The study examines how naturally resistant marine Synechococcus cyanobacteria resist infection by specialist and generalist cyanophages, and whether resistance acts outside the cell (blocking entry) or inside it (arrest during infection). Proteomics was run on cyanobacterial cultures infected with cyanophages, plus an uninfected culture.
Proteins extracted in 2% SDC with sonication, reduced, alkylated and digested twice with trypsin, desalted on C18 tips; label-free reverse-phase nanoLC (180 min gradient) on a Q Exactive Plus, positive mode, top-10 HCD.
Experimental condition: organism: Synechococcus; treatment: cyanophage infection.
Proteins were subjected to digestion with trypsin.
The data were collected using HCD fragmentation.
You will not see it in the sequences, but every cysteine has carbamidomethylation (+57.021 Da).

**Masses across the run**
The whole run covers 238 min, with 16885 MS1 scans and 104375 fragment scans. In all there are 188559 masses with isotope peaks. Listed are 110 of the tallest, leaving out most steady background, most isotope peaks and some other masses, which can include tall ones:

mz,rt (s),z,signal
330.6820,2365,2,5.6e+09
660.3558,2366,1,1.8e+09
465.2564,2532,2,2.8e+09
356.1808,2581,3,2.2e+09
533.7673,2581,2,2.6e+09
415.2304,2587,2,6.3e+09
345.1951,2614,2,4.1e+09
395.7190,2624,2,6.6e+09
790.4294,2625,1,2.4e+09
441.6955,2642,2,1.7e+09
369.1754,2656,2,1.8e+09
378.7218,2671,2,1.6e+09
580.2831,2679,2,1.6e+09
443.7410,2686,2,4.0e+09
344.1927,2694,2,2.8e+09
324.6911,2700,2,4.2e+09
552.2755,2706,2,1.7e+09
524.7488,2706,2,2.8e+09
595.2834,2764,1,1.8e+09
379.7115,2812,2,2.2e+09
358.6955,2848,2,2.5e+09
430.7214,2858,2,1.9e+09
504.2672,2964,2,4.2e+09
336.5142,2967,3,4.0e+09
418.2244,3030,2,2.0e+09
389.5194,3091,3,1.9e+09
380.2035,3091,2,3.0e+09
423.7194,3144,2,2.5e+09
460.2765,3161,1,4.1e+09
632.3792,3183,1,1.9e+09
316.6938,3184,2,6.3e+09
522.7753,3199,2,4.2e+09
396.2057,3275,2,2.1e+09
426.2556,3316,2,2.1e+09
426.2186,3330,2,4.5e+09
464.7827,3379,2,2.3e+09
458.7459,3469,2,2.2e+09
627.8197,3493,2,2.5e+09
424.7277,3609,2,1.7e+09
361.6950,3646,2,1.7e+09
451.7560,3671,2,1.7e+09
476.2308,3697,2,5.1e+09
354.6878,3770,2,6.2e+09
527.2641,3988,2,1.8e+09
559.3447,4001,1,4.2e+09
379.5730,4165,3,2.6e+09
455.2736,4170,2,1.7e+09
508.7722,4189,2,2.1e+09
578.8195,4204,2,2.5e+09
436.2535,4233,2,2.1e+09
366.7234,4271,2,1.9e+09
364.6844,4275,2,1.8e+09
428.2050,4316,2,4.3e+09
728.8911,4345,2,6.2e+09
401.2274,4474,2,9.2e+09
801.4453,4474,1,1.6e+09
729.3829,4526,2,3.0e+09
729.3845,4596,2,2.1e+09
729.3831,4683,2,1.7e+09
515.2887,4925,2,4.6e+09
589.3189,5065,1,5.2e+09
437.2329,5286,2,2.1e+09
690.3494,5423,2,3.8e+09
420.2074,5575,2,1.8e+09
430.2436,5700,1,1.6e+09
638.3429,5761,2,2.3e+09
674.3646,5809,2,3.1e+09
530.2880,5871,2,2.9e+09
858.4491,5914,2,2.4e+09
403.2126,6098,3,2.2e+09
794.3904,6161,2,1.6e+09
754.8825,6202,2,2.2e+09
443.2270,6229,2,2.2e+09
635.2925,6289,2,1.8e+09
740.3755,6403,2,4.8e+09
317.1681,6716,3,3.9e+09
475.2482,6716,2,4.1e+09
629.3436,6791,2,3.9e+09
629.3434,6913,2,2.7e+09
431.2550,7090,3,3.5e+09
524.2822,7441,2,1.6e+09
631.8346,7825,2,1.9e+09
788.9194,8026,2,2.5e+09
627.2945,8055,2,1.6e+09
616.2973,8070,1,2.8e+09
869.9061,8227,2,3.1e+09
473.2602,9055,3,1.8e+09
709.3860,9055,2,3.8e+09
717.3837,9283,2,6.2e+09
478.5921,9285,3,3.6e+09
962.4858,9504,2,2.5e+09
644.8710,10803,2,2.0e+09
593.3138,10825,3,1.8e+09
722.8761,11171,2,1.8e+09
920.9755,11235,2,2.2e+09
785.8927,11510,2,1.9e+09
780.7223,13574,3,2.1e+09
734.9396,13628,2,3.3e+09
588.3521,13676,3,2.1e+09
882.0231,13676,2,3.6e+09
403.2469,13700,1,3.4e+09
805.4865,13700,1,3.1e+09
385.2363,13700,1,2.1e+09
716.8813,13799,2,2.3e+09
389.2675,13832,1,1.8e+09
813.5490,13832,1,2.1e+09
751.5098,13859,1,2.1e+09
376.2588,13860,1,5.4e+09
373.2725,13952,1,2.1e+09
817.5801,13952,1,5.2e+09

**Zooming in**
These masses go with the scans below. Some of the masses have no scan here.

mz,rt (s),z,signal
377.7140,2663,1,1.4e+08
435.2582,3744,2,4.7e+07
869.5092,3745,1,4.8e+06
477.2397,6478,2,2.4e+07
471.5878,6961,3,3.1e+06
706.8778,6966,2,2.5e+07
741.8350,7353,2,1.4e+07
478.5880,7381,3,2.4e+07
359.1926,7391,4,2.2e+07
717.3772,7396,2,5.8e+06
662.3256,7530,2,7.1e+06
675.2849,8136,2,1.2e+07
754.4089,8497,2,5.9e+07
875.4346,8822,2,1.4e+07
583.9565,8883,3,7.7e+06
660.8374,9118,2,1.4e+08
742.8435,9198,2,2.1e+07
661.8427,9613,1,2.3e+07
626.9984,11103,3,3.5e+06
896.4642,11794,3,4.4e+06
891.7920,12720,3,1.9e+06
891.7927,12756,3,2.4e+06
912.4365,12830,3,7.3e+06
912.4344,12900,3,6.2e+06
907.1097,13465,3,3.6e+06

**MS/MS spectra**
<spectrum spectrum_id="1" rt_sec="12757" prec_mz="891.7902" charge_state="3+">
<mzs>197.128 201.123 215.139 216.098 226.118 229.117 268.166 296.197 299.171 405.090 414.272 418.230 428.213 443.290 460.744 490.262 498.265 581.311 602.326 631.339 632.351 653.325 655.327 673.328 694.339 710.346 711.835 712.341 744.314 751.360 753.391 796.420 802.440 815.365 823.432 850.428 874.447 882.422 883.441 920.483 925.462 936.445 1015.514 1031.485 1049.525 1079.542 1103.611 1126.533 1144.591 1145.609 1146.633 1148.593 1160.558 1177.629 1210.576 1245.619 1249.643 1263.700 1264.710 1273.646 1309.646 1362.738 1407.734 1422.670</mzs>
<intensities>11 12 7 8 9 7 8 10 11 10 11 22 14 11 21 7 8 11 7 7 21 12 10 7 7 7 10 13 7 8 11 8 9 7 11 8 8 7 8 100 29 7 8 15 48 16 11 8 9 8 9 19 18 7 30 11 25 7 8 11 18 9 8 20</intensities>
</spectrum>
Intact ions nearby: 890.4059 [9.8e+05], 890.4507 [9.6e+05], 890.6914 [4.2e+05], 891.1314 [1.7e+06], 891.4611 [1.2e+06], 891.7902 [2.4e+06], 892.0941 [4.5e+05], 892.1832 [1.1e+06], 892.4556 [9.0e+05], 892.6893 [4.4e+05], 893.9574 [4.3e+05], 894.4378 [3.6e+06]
Explained peaks: 197.128 internal LT-H2O; 201.123 internal SL; 215.139 internal LT; 226.118 internal QP; 229.117 internal VE; 268.166 internal PGL; 428.213 b4; 460.744 y8²⁺; 490.262 y4; 653.325 y5; 796.420 b8; 823.432 y7; 920.483 y8; 925.462 b9; 1049.525 y9; 1079.542 b11; 1148.593 y10; 1210.576 b12; 1249.643 y11; 1309.646 b13; 1362.738 y12
ID: LGEQPASLEPGMVLTVEPGLYISDR as its M+2 isotope, probability 0.98

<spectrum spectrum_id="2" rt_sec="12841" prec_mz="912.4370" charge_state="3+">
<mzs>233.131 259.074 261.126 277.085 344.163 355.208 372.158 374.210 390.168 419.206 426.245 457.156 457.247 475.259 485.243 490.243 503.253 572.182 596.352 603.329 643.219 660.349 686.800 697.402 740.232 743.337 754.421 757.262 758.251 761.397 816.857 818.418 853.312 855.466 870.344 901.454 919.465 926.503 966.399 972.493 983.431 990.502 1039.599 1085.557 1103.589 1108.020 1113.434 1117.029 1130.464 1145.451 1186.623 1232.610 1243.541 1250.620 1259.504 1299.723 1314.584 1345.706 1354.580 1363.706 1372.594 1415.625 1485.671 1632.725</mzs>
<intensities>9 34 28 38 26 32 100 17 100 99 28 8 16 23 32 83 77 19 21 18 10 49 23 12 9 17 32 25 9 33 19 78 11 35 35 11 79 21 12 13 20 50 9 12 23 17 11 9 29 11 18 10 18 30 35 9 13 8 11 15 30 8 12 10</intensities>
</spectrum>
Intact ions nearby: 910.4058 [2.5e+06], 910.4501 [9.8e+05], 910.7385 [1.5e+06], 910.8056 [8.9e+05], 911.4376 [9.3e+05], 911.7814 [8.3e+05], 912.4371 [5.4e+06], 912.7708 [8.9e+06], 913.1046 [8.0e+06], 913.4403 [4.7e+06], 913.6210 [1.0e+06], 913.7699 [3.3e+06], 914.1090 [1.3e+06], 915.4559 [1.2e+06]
Explained peaks: 355.208 y3-CH4SO; 419.206 y3; 426.245 y4-CH4SO; 457.156 internal PDDE; 490.243 y4; 572.182 internal PDDED; 596.352 y6-CH4SO; 603.329 y5; 643.219 internal PDDEDA; 660.349 y6; 697.402 y7-CH4SO; 754.421 y8-CH4SO; 761.397 y7; 818.418 y8; 855.466 y9-CH4SO; 901.454 y9-H2O; 919.465 y9; 926.503 y10-CH4SO; 972.493 y10-H2O; 990.502 y10; 1103.589 y11; 1632.725 b14
ID: EMLLPDDEDANIIM(diox)LATGTGIAPM(ox)R, probability 0.35

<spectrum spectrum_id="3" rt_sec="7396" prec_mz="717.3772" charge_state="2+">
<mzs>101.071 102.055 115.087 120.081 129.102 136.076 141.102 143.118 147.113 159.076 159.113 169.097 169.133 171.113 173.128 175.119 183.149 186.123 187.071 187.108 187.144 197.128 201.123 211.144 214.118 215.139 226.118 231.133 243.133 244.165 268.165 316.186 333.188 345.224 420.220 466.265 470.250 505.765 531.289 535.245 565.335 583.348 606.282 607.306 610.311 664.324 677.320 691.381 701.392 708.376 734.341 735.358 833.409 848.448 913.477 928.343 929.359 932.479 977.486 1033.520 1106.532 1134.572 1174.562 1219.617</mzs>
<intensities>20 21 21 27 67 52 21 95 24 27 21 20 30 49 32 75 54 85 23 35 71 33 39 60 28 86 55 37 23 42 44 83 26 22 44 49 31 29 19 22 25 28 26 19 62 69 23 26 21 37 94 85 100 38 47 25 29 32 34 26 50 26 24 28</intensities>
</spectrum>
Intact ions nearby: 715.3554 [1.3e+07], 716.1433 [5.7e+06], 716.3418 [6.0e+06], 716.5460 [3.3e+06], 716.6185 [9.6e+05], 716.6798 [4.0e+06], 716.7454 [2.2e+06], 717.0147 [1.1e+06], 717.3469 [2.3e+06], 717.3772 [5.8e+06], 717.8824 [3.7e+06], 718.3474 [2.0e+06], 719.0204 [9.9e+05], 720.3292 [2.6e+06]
Explained peaks: 102.055 immonium E; 175.119 y1; 187.144 a2; 197.128 b2-H2O; 215.139 b2; 333.188 y3; 470.250 y4; 607.306 y5; 610.311 y11²⁺; 664.324 y6; 708.376 precursor-H2O²⁺; 735.358 y7; 848.448 y8; 977.486 y9; 1106.532 y10; 1219.617 y11
ID: TLLEELAGHHSAR, probability 0.99

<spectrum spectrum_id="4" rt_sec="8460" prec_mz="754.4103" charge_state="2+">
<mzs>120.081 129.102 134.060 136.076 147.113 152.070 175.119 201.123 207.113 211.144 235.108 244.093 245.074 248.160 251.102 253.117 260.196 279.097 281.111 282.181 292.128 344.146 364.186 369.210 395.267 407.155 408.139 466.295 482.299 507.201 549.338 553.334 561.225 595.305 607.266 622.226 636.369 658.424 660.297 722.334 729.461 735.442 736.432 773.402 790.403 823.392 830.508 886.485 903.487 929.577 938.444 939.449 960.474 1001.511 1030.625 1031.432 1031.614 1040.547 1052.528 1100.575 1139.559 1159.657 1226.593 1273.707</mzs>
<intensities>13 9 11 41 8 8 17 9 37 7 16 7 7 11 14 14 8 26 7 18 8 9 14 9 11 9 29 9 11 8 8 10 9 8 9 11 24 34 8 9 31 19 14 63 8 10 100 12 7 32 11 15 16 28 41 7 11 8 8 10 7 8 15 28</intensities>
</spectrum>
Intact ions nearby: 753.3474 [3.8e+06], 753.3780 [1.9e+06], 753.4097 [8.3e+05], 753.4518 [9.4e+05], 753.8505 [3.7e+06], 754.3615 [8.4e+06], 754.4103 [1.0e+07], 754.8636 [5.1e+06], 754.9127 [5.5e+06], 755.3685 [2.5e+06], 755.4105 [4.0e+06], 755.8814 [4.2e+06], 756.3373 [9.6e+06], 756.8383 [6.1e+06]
Explained peaks: 136.076 immonium Y; 175.119 y1; 207.113 a2; 235.108 b2; 244.093 internal GGE; 292.128 b3; 407.155 internal YGGE; 561.225 b6-H2O; 658.424 y6; 660.297 b7-H2O; 729.461 y7; 830.508 y8; 929.577 y9; 1030.625 y10; 1159.657 y11; 1273.707 y13
ID: AYGGETVTAGSILIR, probability 0.99

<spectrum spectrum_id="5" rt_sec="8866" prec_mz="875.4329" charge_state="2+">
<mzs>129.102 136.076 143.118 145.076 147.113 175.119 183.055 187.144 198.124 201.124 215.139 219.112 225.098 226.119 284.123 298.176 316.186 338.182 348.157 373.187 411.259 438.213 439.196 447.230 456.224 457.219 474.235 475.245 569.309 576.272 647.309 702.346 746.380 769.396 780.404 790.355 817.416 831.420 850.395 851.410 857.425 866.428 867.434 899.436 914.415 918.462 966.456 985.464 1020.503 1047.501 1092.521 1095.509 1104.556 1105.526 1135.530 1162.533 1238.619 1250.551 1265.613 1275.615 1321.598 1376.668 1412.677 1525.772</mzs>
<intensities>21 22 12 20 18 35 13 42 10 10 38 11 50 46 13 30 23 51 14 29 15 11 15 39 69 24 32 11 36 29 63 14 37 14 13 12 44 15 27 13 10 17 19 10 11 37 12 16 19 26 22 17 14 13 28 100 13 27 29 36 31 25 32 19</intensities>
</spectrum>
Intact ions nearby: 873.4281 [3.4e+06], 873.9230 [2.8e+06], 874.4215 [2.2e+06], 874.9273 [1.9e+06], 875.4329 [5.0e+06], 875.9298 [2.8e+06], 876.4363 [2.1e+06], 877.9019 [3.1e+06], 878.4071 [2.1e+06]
Explained peaks: 136.076 immonium Y; 175.119 y1; 225.098 b2; 338.182 b3; 780.404 y6; 866.428 precursor-H2O²⁺; 966.456 y8; 1095.509 y9; 1265.613 y11; 1412.677 y12; 1525.772 y13
ID: SHLFGLEADSNYLQR, probability 0.99

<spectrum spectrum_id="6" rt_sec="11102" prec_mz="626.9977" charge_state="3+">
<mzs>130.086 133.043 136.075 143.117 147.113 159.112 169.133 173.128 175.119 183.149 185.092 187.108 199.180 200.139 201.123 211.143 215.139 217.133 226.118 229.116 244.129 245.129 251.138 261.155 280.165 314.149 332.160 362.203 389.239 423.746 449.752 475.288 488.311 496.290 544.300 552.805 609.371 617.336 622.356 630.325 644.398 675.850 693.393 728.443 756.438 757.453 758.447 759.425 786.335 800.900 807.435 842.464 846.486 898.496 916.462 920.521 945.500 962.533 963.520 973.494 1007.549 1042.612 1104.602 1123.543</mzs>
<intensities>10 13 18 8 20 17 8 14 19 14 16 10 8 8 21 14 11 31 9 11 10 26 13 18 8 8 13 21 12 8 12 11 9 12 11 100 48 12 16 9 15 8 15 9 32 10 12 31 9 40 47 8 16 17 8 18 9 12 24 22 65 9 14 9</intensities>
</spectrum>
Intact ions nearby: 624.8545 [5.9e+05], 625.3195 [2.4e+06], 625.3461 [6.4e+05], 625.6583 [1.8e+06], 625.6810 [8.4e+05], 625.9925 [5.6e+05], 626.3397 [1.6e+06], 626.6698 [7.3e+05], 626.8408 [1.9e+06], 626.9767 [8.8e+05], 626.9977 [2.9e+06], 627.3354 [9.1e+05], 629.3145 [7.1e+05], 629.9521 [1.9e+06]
Explained peaks: 130.086 y1-NH3; 133.043 immonium C(cam); 147.113 y1; 389.239 y3; 488.311 y4; 496.290 b4; 609.371 b5; 644.398 y6; 728.443 a6; 756.438 b6; 759.425 y7; 916.462 b7; 945.500 y9-H2O; 963.520 y9; 973.494 b8; 1123.543 y10
ID: ERPLLFCGFN(deam)GVVLEK, probability 0.98

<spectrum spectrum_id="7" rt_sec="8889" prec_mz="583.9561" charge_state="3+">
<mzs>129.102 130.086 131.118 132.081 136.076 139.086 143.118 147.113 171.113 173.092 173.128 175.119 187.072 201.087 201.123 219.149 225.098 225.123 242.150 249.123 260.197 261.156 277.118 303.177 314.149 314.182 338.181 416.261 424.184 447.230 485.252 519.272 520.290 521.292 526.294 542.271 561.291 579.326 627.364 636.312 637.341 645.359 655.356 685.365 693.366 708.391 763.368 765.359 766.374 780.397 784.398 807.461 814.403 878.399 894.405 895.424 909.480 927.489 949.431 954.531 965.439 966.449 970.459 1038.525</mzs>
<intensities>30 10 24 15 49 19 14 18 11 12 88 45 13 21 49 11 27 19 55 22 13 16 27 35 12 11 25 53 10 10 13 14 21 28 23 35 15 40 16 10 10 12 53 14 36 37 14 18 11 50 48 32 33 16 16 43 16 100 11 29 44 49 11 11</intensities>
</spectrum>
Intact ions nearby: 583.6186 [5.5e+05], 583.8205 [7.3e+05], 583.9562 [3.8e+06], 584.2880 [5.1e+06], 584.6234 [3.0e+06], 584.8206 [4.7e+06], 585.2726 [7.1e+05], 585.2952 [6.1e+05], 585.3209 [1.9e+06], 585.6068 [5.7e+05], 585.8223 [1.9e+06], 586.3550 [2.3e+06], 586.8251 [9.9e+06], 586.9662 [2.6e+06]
The same neutral mass as scan 5, in a different charge state and at about the same time. Recurring here: scan 5's b2, b3, y1 and y6.
Explained peaks: 136.076 immonium Y; 175.119 y1; 225.098 b2; 303.177 y2; 338.181 b3; 416.261 y3; 485.252 b4; 542.271 b5; 579.326 y4; 627.364 a6; 637.341 b6-H2O; 655.356 b6; 693.366 y5; 763.368 y6-NH3; 780.397 y6; 784.398 b7; 878.399 y7-NH3; 895.424 y7; 949.431 y8-NH3; 970.459 b9
ID: SHLFGLEADSNYLQR, probability 0.99

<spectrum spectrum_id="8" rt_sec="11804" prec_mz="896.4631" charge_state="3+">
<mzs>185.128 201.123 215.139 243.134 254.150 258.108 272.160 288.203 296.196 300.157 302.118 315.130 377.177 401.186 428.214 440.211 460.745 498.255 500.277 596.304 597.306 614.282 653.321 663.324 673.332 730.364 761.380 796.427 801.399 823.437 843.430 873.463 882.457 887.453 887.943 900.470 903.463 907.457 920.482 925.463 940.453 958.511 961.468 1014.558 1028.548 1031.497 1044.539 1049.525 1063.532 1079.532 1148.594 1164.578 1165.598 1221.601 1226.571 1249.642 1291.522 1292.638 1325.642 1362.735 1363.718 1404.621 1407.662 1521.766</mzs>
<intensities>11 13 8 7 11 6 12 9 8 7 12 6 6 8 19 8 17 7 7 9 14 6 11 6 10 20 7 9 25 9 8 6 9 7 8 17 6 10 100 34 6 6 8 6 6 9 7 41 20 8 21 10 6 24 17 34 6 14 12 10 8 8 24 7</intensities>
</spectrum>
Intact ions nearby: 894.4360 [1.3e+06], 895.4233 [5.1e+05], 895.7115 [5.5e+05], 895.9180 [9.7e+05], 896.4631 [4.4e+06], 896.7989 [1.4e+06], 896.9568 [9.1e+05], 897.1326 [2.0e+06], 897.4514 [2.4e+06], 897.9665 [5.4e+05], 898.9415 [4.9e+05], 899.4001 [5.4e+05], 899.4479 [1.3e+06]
Explained peaks: 201.123 internal SL; 215.139 internal LT; 243.134 internal LE; 258.108 internal EQ; 272.160 a3; 300.157 b3; 302.118 internal PGM(ox); 315.130 internal GEQ; 377.177 y3; 401.186 internal PGM(ox)V; 428.214 b4; 460.745 y8²⁺; 498.255 internal PASLE; 596.304 b6; 653.321 y5; 796.427 b8; 823.437 y7; 903.463 y8-NH3; 907.457 b9-H2O; 920.482 y8; 925.463 b9; 1049.525 y9; 1079.532 b11; 1148.594 y10; 1226.571 b12; 1249.642 y11; 1325.642 b13; 1362.735 y12; 1521.766 b15-H2O
ID: LGEQPASLEPGM(ox)VLTVEPGLYISDR, probability 0.90

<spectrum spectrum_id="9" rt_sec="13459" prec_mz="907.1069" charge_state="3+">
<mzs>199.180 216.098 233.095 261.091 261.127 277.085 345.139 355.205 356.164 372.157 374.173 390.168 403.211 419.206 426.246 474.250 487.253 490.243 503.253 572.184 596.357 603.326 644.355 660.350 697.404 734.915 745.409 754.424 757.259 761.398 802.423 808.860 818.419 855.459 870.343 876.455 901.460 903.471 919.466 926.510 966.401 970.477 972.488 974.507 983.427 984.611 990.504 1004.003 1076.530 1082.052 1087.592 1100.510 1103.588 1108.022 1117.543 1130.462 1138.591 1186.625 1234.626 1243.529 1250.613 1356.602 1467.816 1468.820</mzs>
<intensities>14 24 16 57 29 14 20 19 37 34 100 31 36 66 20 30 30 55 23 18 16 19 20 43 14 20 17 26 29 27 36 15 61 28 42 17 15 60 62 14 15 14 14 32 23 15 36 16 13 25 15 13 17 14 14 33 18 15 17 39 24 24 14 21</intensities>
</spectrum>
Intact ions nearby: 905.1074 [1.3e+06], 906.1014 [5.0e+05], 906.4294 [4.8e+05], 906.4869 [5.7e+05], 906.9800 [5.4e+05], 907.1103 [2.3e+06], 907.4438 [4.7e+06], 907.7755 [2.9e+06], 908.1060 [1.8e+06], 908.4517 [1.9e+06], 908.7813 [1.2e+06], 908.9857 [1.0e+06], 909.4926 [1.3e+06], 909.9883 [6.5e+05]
Explained peaks: 216.098 internal GTG; 233.095 a2; 261.091 b2; 261.127 internal IM(ox); 356.164 b3-H2O; 374.173 b3; 419.206 y3; 426.246 y4-CH4SO; 487.253 b4; 490.243 y4; 572.184 internal PDDED; 603.326 y5; 660.350 y6; 697.404 y7-CH4SO; 754.424 y8-CH4SO; 761.398 y7; 818.419 y8; 901.460 y9-H2O; 919.466 y9; 926.510 y10-CH4SO; 972.488 y10-H2O; 990.504 y10; 1103.588 y11; 1108.022 y21-H2O²⁺; 1186.625 y12-CH4SO; 1243.529 b11; 1250.613 y12; 1356.602 b12
ID: EMLLPDDEDANIIM(ox)LATGTGIAPM(ox)R, probability 0.95

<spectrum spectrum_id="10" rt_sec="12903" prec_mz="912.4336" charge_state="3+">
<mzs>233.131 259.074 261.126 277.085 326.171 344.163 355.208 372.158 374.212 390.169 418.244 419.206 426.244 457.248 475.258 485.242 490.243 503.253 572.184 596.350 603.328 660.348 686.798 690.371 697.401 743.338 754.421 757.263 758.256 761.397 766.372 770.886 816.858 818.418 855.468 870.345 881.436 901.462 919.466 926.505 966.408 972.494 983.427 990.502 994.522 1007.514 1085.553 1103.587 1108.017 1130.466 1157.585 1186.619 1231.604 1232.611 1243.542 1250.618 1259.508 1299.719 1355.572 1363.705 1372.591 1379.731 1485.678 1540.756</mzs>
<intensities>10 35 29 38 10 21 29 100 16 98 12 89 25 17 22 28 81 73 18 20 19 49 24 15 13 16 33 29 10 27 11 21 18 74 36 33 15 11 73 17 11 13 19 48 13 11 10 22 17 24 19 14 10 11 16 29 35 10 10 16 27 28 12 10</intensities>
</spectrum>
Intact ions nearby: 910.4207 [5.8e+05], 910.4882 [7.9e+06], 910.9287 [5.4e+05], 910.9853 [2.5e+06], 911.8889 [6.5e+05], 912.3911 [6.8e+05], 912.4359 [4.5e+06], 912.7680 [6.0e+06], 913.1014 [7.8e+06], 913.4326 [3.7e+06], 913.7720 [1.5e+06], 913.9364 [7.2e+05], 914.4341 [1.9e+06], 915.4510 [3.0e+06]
Explained peaks: 326.171 internal LPD; 355.208 y3-CH4SO; 419.206 y3; 426.244 y4-CH4SO; 490.243 y4; 572.184 internal PDDED; 596.350 y6-CH4SO; 603.328 y5; 660.348 y6; 697.401 y7-CH4SO; 754.421 y8-CH4SO; 761.397 y7; 818.418 y8; 855.468 y9-CH4SO; 901.462 y9-H2O; 919.466 y9; 926.505 y10-CH4SO; 972.494 y10-H2O; 990.502 y10; 1103.587 y11
ID: EMLLPDDEDANIIM(diox)LATGTGIAPM(ox)R, probability 0.35

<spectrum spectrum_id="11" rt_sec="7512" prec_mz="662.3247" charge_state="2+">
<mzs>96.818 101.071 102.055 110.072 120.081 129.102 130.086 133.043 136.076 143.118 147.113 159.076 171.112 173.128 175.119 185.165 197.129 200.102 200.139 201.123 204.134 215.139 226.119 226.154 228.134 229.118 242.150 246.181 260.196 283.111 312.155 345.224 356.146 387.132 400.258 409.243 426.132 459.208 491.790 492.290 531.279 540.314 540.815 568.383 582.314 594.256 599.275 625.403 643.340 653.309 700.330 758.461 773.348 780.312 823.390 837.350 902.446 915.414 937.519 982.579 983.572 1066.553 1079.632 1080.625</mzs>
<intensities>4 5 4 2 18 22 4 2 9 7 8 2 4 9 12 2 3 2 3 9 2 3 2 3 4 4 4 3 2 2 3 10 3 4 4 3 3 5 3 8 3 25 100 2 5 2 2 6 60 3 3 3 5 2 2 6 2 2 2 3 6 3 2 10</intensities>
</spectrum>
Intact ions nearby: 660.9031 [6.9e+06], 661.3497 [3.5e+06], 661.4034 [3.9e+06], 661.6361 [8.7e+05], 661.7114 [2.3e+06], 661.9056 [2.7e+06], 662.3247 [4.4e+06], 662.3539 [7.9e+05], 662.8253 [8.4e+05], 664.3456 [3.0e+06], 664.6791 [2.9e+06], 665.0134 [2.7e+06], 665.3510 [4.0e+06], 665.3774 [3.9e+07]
Explained peaks: 102.055 immonium E; 129.102 y1-H2O; 130.086 y1-NH3; 133.043 a1; 136.076 immonium Y; 147.113 y1; 246.181 y2; 387.132 b3; 409.243 y3; 582.314 y10²⁺; 915.414 b8; 937.519 y8; 1066.553 y9
ID: CPECGLVVYVK, probability 0.90

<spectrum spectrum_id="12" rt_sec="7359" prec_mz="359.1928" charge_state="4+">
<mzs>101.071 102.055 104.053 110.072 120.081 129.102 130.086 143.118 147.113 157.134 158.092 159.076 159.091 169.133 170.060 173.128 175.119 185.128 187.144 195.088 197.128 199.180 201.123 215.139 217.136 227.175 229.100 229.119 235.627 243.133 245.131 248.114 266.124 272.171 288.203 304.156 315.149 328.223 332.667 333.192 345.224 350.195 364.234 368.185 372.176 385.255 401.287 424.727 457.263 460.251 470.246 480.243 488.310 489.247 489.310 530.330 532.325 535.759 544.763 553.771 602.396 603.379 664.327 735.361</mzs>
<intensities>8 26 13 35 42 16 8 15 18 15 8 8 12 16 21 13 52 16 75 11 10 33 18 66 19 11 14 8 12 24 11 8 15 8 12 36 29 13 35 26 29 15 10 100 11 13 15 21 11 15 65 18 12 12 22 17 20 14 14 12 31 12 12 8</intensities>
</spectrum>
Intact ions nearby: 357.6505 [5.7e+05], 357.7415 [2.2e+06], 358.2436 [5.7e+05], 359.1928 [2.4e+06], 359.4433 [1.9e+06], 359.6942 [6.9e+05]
Same neutral mass as scan 3, at another charge. Shared peaks include scan 3's b2, y1, y3, y4, y6 and y7.
Explained peaks: 102.055 immonium E; 110.072 immonium H; 157.134 internal LA-CO; 158.092 y1-NH3; 159.076 internal SA; 175.119 y1; 185.128 internal LA; 187.144 a2; 195.088 internal GH; 197.128 b2-H2O; 199.180 internal LL-CO; 215.139 b2; 227.175 internal LL; 235.627 y4²⁺; 243.133 internal LE; 266.124 internal AGH; 304.156 y5²⁺; 328.223 b3; 332.667 y6²⁺; 333.192 y3; 368.185 y7²⁺; 372.176 internal LEE; 424.727 y8²⁺; 457.263 b4; 470.246 y4; 480.243 y9-H2O²⁺; 489.247 y9²⁺; 544.763 y10-H2O²⁺; 553.771 y10²⁺; 664.327 y6; 735.361 y7
ID: TLLEELAGHHSAR, probability 0.99

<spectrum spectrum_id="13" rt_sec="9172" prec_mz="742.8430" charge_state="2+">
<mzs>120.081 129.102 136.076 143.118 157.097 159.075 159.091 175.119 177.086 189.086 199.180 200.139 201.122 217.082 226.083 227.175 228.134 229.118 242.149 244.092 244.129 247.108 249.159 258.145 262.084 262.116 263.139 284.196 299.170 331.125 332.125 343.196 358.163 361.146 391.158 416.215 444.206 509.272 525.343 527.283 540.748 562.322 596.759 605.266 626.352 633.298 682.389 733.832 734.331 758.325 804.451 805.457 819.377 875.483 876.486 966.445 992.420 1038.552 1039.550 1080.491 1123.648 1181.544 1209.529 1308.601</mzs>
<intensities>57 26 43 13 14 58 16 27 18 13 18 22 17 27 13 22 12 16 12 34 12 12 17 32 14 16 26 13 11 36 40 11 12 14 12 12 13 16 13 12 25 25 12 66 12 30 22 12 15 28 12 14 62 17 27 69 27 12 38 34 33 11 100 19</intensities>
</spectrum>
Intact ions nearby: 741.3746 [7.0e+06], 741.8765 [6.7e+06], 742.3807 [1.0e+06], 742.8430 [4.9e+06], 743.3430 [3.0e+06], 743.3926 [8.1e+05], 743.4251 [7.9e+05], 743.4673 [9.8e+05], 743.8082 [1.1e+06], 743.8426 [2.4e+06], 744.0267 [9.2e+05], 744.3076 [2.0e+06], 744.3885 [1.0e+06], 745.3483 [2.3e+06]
Explained peaks: 120.081 immonium F; 129.102 internal VG-CO; 136.076 immonium Y; 157.097 internal VG; 159.075 y2-H2O; 159.091 immonium W; 177.086 y2; 189.086 internal ES-CO; 201.122 internal EV-CO; 217.082 internal ES; 226.083 internal NE-H2O; 229.118 internal EV; 244.092 internal NE; 258.145 y3-H2O; 262.116 internal FN; 391.158 internal FNE; 540.748 b8²⁺; 596.759 b9-NH3²⁺; 605.266 b9²⁺; 633.298 b5; 733.832 precursor-H2O²⁺; 734.331 precursor-NH3²⁺; 819.377 b6; 966.445 b7; 1080.491 b8; 1209.529 b9; 1308.601 b10
ID: RPESYWFNEVGT, probability 0.99

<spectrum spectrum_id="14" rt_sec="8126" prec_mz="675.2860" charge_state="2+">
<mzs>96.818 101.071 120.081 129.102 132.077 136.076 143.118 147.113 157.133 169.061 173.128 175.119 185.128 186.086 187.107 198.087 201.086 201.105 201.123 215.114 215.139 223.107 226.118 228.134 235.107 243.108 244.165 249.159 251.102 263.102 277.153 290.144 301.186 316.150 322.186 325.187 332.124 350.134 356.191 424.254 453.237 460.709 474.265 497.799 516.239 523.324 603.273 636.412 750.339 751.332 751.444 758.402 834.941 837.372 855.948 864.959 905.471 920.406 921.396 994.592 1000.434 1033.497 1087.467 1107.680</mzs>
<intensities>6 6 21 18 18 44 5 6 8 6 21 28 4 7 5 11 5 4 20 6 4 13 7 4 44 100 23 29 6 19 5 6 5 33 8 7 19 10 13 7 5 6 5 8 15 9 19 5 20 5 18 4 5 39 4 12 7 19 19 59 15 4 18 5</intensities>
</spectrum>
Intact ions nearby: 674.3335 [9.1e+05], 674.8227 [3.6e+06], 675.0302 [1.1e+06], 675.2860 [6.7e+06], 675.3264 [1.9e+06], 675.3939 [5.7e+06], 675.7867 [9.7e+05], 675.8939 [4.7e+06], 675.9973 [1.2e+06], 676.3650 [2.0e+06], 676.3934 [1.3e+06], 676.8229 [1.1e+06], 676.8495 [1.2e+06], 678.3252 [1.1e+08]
Explained peaks: 120.081 immonium F; 136.076 immonium Y; 175.119 y1; 235.107 a2; 263.102 b2; 290.144 y2; 332.124 b3-H2O; 350.134 b3; 516.239 y4; 603.273 y5; 750.339 y6; 837.372 y7; 1000.434 y8; 1087.467 y9
ID: DFSYSFSPEDR, probability 0.99

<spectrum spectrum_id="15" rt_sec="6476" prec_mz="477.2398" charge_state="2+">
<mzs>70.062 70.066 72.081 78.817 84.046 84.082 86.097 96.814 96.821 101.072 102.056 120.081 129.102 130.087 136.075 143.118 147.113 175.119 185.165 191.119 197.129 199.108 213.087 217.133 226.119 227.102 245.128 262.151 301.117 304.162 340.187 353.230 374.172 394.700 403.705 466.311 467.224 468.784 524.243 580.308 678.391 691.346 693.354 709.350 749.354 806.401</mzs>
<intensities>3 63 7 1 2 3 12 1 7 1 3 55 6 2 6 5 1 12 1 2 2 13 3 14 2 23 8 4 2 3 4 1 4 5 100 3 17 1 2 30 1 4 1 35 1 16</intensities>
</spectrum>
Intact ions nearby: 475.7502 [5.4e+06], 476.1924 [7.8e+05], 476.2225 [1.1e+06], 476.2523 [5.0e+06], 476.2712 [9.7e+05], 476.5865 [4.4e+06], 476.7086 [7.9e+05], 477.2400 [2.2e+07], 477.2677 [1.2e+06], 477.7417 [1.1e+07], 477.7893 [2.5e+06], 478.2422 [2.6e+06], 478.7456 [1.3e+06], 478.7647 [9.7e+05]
Explained peaks: 70.066 immonium P; 84.046 immonium E-H2O; 86.097 immonium L/I; 102.056 immonium E; 120.081 immonium F; 136.075 immonium Y; 175.119 y1; 199.108 internal PE-CO; 217.133 a2; 227.102 internal PE; 245.128 b2; 304.162 y2; 340.187 internal PEI; 374.172 b3; 394.700 y6-H2O²⁺; 403.705 y6²⁺; 467.224 y3; 580.308 y4; 691.346 y5-H2O; 709.350 y5; 806.401 y6
ID: FPEIYER, probability 0.99

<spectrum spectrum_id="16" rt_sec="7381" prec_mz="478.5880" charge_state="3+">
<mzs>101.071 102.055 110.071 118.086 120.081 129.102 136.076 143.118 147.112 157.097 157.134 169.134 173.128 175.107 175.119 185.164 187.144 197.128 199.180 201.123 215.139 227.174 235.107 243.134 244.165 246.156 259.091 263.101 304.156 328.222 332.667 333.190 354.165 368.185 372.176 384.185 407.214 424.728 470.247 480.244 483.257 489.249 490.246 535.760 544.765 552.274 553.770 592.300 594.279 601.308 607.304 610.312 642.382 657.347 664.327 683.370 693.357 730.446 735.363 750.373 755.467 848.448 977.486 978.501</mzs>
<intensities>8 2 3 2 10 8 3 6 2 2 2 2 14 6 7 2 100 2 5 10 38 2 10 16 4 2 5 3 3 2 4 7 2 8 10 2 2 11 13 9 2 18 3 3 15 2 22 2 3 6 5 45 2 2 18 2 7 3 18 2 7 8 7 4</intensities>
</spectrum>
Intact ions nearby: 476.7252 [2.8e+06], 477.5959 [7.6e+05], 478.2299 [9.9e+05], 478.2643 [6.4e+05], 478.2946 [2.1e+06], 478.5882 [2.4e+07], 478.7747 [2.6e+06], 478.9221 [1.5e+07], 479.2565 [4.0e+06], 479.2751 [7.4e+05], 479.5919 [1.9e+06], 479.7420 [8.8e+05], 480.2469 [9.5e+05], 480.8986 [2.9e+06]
The same neutral mass as scan 12, in a different charge state and at about the same time. Recurring here: that scan's y5²⁺, y6, y6²⁺, y7, y7²⁺, y8²⁺, y9²⁺ and y10²⁺.
Explained peaks: 102.055 immonium E; 110.071 immonium H; 175.119 y1; 187.144 a2; 197.128 b2-H2O; 199.180 internal LL-CO; 215.139 b2; 227.174 internal LL; 243.134 internal LE; 246.156 y2; 259.091 internal EE; 304.156 y5²⁺; 328.222 b3; 332.667 y6²⁺; 333.190 y3; 354.165 internal LEE-H2O; 368.185 y7²⁺; 372.176 internal LEE; 424.728 y8²⁺; 470.247 y4; 480.244 y9-H2O²⁺; 489.249 y9²⁺; 544.765 y10-H2O²⁺; 553.770 y10²⁺; 601.308 y11-H2O²⁺; 607.304 y5; 610.312 y11²⁺; 664.327 y6; 735.363 y7; 848.448 y8; 977.486 y9
ID: TLLEELAGHHSAR, probability 0.99

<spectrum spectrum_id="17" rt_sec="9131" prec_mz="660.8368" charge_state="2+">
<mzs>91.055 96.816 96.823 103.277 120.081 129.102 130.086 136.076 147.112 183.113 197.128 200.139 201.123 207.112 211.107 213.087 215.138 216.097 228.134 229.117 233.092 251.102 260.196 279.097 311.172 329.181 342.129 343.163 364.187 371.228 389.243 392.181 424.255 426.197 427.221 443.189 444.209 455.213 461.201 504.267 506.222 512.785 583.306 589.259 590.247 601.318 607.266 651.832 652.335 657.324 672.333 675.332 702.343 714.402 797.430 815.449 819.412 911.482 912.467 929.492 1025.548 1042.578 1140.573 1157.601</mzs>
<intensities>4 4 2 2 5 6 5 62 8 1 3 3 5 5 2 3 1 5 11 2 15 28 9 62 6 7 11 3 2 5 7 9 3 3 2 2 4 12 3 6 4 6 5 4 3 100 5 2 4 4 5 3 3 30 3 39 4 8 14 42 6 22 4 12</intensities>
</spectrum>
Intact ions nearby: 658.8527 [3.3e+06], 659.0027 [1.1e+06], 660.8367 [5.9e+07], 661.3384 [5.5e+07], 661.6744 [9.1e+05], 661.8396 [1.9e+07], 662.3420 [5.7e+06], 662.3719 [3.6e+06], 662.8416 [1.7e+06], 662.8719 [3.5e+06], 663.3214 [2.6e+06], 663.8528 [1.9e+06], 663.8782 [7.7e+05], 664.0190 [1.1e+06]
Explained peaks: 129.102 y1-H2O; 130.086 y1-NH3; 136.076 immonium Y; 147.112 y1; 197.128 internal TL-H2O; 200.139 internal LN-CO; 201.123 internal DL-CO; 213.087 internal PD; 215.138 internal TL; 216.097 internal NT; 228.134 internal LN; 229.117 internal DL; 251.102 a2; 260.196 y2; 279.097 b2; 311.172 internal LNT-H2O; 329.181 internal LNT; 342.129 internal PDE; 343.163 internal DLN; 364.187 a3; 371.228 y3-H2O; 389.243 y3; 392.181 b3; 427.221 internal TLPD; 444.209 internal DLNT; 455.213 internal LPDE; 504.267 y4; 506.222 b4; 512.785 y9-H2O²⁺; 583.306 y5-H2O; 589.259 b5-H2O; 590.247 b5-NH3; 601.318 y5; 607.266 b5; 651.832 precursor-H2O²⁺; 702.343 b6-H2O; 714.402 y6; 815.449 y7; 911.482 y8-H2O; 912.467 y8-NH3; 929.492 y8; 1025.548 y9-NH3; 1042.578 y9; 1140.573 y10-NH3; 1157.601 y10
ID: YDLNTLPDELK, probability 0.99

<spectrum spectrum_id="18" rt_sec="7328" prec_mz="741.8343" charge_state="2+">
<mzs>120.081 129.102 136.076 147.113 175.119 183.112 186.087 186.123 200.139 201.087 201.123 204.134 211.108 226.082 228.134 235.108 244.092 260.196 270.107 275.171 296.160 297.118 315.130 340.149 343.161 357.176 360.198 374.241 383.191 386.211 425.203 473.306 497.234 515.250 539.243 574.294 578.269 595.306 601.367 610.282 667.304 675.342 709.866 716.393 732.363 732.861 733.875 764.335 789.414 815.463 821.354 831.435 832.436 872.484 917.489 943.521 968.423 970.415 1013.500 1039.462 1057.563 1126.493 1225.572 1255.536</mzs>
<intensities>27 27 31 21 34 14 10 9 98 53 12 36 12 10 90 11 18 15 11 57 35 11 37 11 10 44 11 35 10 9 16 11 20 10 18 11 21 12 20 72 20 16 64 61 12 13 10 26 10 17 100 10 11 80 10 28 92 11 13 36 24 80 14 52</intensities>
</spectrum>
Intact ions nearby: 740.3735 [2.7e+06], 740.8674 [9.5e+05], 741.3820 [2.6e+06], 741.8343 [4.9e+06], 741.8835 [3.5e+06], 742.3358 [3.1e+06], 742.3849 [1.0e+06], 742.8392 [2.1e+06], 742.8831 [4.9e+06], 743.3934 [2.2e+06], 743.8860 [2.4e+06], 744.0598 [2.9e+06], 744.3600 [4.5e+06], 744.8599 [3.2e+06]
Explained peaks: 120.081 immonium F; 175.119 y1; 186.087 internal AN; 200.139 a2; 211.108 b2-NH3; 226.082 internal GGE-H2O; 228.134 b2; 244.092 internal GGE; 340.149 b3-NH3; 357.176 b3; 360.198 y3; 497.234 b5-H2O; 515.250 b5; 578.269 y5; 764.335 y7; 821.354 y8; 968.423 y9; 1039.462 y10; 1126.493 y11; 1255.536 y12
ID: NLESAFGGESMANR, probability 0.99

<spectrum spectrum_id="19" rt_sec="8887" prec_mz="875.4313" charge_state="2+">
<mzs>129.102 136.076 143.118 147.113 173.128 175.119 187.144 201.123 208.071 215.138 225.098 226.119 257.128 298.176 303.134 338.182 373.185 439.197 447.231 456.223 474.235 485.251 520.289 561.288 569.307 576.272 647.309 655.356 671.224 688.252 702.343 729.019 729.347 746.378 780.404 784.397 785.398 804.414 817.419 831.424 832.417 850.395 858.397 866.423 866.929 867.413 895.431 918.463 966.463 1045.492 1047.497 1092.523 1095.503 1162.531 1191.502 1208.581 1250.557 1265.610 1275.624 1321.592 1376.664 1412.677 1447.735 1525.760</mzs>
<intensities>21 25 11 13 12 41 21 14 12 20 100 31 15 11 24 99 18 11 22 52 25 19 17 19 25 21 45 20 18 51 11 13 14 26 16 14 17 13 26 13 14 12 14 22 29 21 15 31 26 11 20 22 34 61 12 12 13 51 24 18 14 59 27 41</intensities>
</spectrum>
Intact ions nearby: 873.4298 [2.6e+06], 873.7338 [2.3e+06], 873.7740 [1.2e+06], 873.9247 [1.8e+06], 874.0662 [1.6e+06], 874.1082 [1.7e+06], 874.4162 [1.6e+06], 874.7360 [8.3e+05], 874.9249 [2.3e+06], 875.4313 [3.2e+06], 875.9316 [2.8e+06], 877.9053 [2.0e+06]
The same neutral mass as scan 7, at another charge and at about the same time. Shared peaks include that scan's b2, b3, b4, b6, b7, y1, y6 and y7.
Explained peaks: 136.076 immonium Y; 175.119 y1; 225.098 b2; 338.182 b3; 485.251 b4; 655.356 b6; 780.404 y6; 784.397 b7; 866.423 precursor-H2O²⁺; 866.929 precursor-H2O²⁺ M+1; 895.431 y7; 966.463 y8; 1095.503 y9; 1208.581 y10; 1265.610 y11; 1412.677 y12; 1525.760 y13
ID: SHLFGLEADSNYLQR, probability 0.99

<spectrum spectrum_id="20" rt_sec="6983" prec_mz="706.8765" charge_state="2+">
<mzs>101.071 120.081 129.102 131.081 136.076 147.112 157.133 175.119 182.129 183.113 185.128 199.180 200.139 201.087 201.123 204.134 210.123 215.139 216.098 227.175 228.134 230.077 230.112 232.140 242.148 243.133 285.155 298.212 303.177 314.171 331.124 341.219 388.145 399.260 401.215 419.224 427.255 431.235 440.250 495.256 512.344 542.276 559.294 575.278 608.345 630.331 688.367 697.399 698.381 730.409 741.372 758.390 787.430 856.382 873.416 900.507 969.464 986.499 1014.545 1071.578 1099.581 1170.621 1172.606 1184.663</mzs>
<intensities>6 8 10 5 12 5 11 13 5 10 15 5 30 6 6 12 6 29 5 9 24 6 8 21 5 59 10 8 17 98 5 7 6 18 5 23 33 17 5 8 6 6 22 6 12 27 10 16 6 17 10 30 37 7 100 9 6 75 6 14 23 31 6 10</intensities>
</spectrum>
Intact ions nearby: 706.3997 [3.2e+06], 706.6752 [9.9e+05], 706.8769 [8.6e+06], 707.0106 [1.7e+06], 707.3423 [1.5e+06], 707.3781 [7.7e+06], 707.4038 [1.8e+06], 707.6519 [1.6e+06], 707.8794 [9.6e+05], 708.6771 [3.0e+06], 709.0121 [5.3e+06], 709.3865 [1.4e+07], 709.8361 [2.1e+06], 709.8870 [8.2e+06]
Explained peaks: 101.071 immonium Q; 157.133 internal AL-CO; 175.119 y1; 185.128 internal AL; 199.180 internal LL-CO; 201.087 internal EA; 215.139 a2; 227.175 internal LL; 232.140 y2; 243.133 b2; 298.212 internal ALL; 303.177 y3; 314.171 b3; 399.260 a4; 427.255 b4; 431.235 y4; 559.294 y5; 630.331 y6; 758.390 y7; 856.382 y8-NH3; 873.416 y8; 986.499 y9; 1099.581 y10; 1170.621 y11
ID: LEALLDQAQQAGR, probability 0.99

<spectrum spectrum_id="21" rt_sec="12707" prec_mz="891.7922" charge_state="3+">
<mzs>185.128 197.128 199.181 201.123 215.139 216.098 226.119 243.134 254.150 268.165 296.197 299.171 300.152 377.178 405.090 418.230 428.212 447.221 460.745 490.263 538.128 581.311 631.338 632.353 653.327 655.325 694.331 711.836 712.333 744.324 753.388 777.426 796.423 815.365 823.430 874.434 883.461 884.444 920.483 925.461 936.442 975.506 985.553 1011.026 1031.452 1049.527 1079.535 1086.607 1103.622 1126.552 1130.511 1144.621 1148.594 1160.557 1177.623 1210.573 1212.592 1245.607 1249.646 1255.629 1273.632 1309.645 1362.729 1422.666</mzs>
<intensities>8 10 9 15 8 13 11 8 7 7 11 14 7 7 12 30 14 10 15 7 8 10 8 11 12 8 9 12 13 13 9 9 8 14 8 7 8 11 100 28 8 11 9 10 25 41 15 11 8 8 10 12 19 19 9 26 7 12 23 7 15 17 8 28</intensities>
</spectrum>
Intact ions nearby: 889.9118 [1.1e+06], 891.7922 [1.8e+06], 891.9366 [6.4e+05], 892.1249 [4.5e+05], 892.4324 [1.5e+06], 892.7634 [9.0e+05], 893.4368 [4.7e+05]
Explained peaks: 197.128 internal LT-H2O; 201.123 internal SL; 215.139 internal LT; 226.119 internal QP; 243.134 internal LE; 268.165 internal PGL; 300.152 b3; 377.178 y3; 428.212 b4; 460.745 y8²⁺; 490.263 y4; 653.327 y5; 796.423 b8; 823.430 y7; 920.483 y8; 925.461 b9; 1049.527 y9; 1079.535 b11; 1148.594 y10; 1210.573 b12; 1249.646 y11; 1309.645 b13; 1362.729 y12
ID: LGEQPASLEPGMVLTVEPGLYISDR as its M+2 isotope, probability 0.99

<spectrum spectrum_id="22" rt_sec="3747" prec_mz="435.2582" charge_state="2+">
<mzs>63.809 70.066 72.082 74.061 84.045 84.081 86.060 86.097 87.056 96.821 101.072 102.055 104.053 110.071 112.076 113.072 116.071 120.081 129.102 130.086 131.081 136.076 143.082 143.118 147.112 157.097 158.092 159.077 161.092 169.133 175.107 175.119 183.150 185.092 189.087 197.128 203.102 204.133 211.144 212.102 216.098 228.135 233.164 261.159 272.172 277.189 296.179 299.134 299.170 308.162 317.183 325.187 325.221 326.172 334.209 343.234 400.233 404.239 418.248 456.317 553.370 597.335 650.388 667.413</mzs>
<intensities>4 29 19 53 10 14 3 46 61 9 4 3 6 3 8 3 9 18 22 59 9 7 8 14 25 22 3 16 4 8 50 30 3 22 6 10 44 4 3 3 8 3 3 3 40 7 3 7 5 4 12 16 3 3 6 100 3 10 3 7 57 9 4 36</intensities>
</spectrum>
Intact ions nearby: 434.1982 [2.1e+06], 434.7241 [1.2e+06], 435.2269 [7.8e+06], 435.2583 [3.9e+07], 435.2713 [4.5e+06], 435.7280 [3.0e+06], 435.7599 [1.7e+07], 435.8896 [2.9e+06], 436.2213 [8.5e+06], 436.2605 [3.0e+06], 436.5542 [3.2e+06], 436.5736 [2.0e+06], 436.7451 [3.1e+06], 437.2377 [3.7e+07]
Explained peaks: 70.066 immonium P; 72.082 immonium V; 74.061 a1; 84.081 immonium K-NH3; 86.097 immonium L/I; 87.056 immonium N; 129.102 y1-H2O; 130.086 y1-NH3; 147.112 y1; 169.133 internal PV-CO; 175.107 a2; 183.150 internal PI-CO; 185.092 b2-H2O; 197.128 internal PV; 203.102 b2; 211.144 internal PI; 212.102 internal NP; 216.098 internal TN; 277.189 y5²⁺; 299.134 b3-H2O; 325.187 internal NPI; 325.221 y3-H2O; 334.209 y6²⁺; 343.234 y3; 456.317 y4; 553.370 y5; 650.388 y6-NH3; 667.413 y6
ID: TTNPIPVK, probability 0.99

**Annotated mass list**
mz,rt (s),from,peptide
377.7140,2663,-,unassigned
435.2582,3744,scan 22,TTNPIPVK
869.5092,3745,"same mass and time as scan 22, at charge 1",TTNPIPVK
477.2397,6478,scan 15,FPEIYER
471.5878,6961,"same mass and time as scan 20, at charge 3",LEALLDQAQQAGR
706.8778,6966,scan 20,LEALLDQAQQAGR
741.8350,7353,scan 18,NLESAFGGESMANR
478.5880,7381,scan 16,TLLEELAGHHSAR
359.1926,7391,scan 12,TLLEELAGHHSAR
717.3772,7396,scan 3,TLLEELAGHHSAR
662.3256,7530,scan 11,CPECGLVVYVK
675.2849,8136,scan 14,DFSYSFSPEDR
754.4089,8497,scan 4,AYGGETVTAGSILIR
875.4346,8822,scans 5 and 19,SHLFGLEADSNYLQR
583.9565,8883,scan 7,SHLFGLEADSNYLQR
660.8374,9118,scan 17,YDLNTLPDELK
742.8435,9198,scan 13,RPESYWFNEVGT
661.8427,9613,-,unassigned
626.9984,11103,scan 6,ERPLLFCGFN(deam)GVVLEK
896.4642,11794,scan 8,LGEQPASLEPGM(ox)VLTVEPGLYISDR
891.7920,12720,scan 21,LGEQPASLEPGMVLTVEPGLYISDR as its M+2 isotope
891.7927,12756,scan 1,LGEQPASLEPGMVLTVEPGLYISDR as its M+2 isotope
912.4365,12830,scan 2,EMLLPDDEDANIIM(diox)LATGTGIAPM(ox)R (only a guess)
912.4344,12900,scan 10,EMLLPDDEDANIIM(diox)LATGTGIAPM(ox)R (only a guess)
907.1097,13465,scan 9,EMLLPDDEDANIIM(ox)LATGTGIAPM(ox)R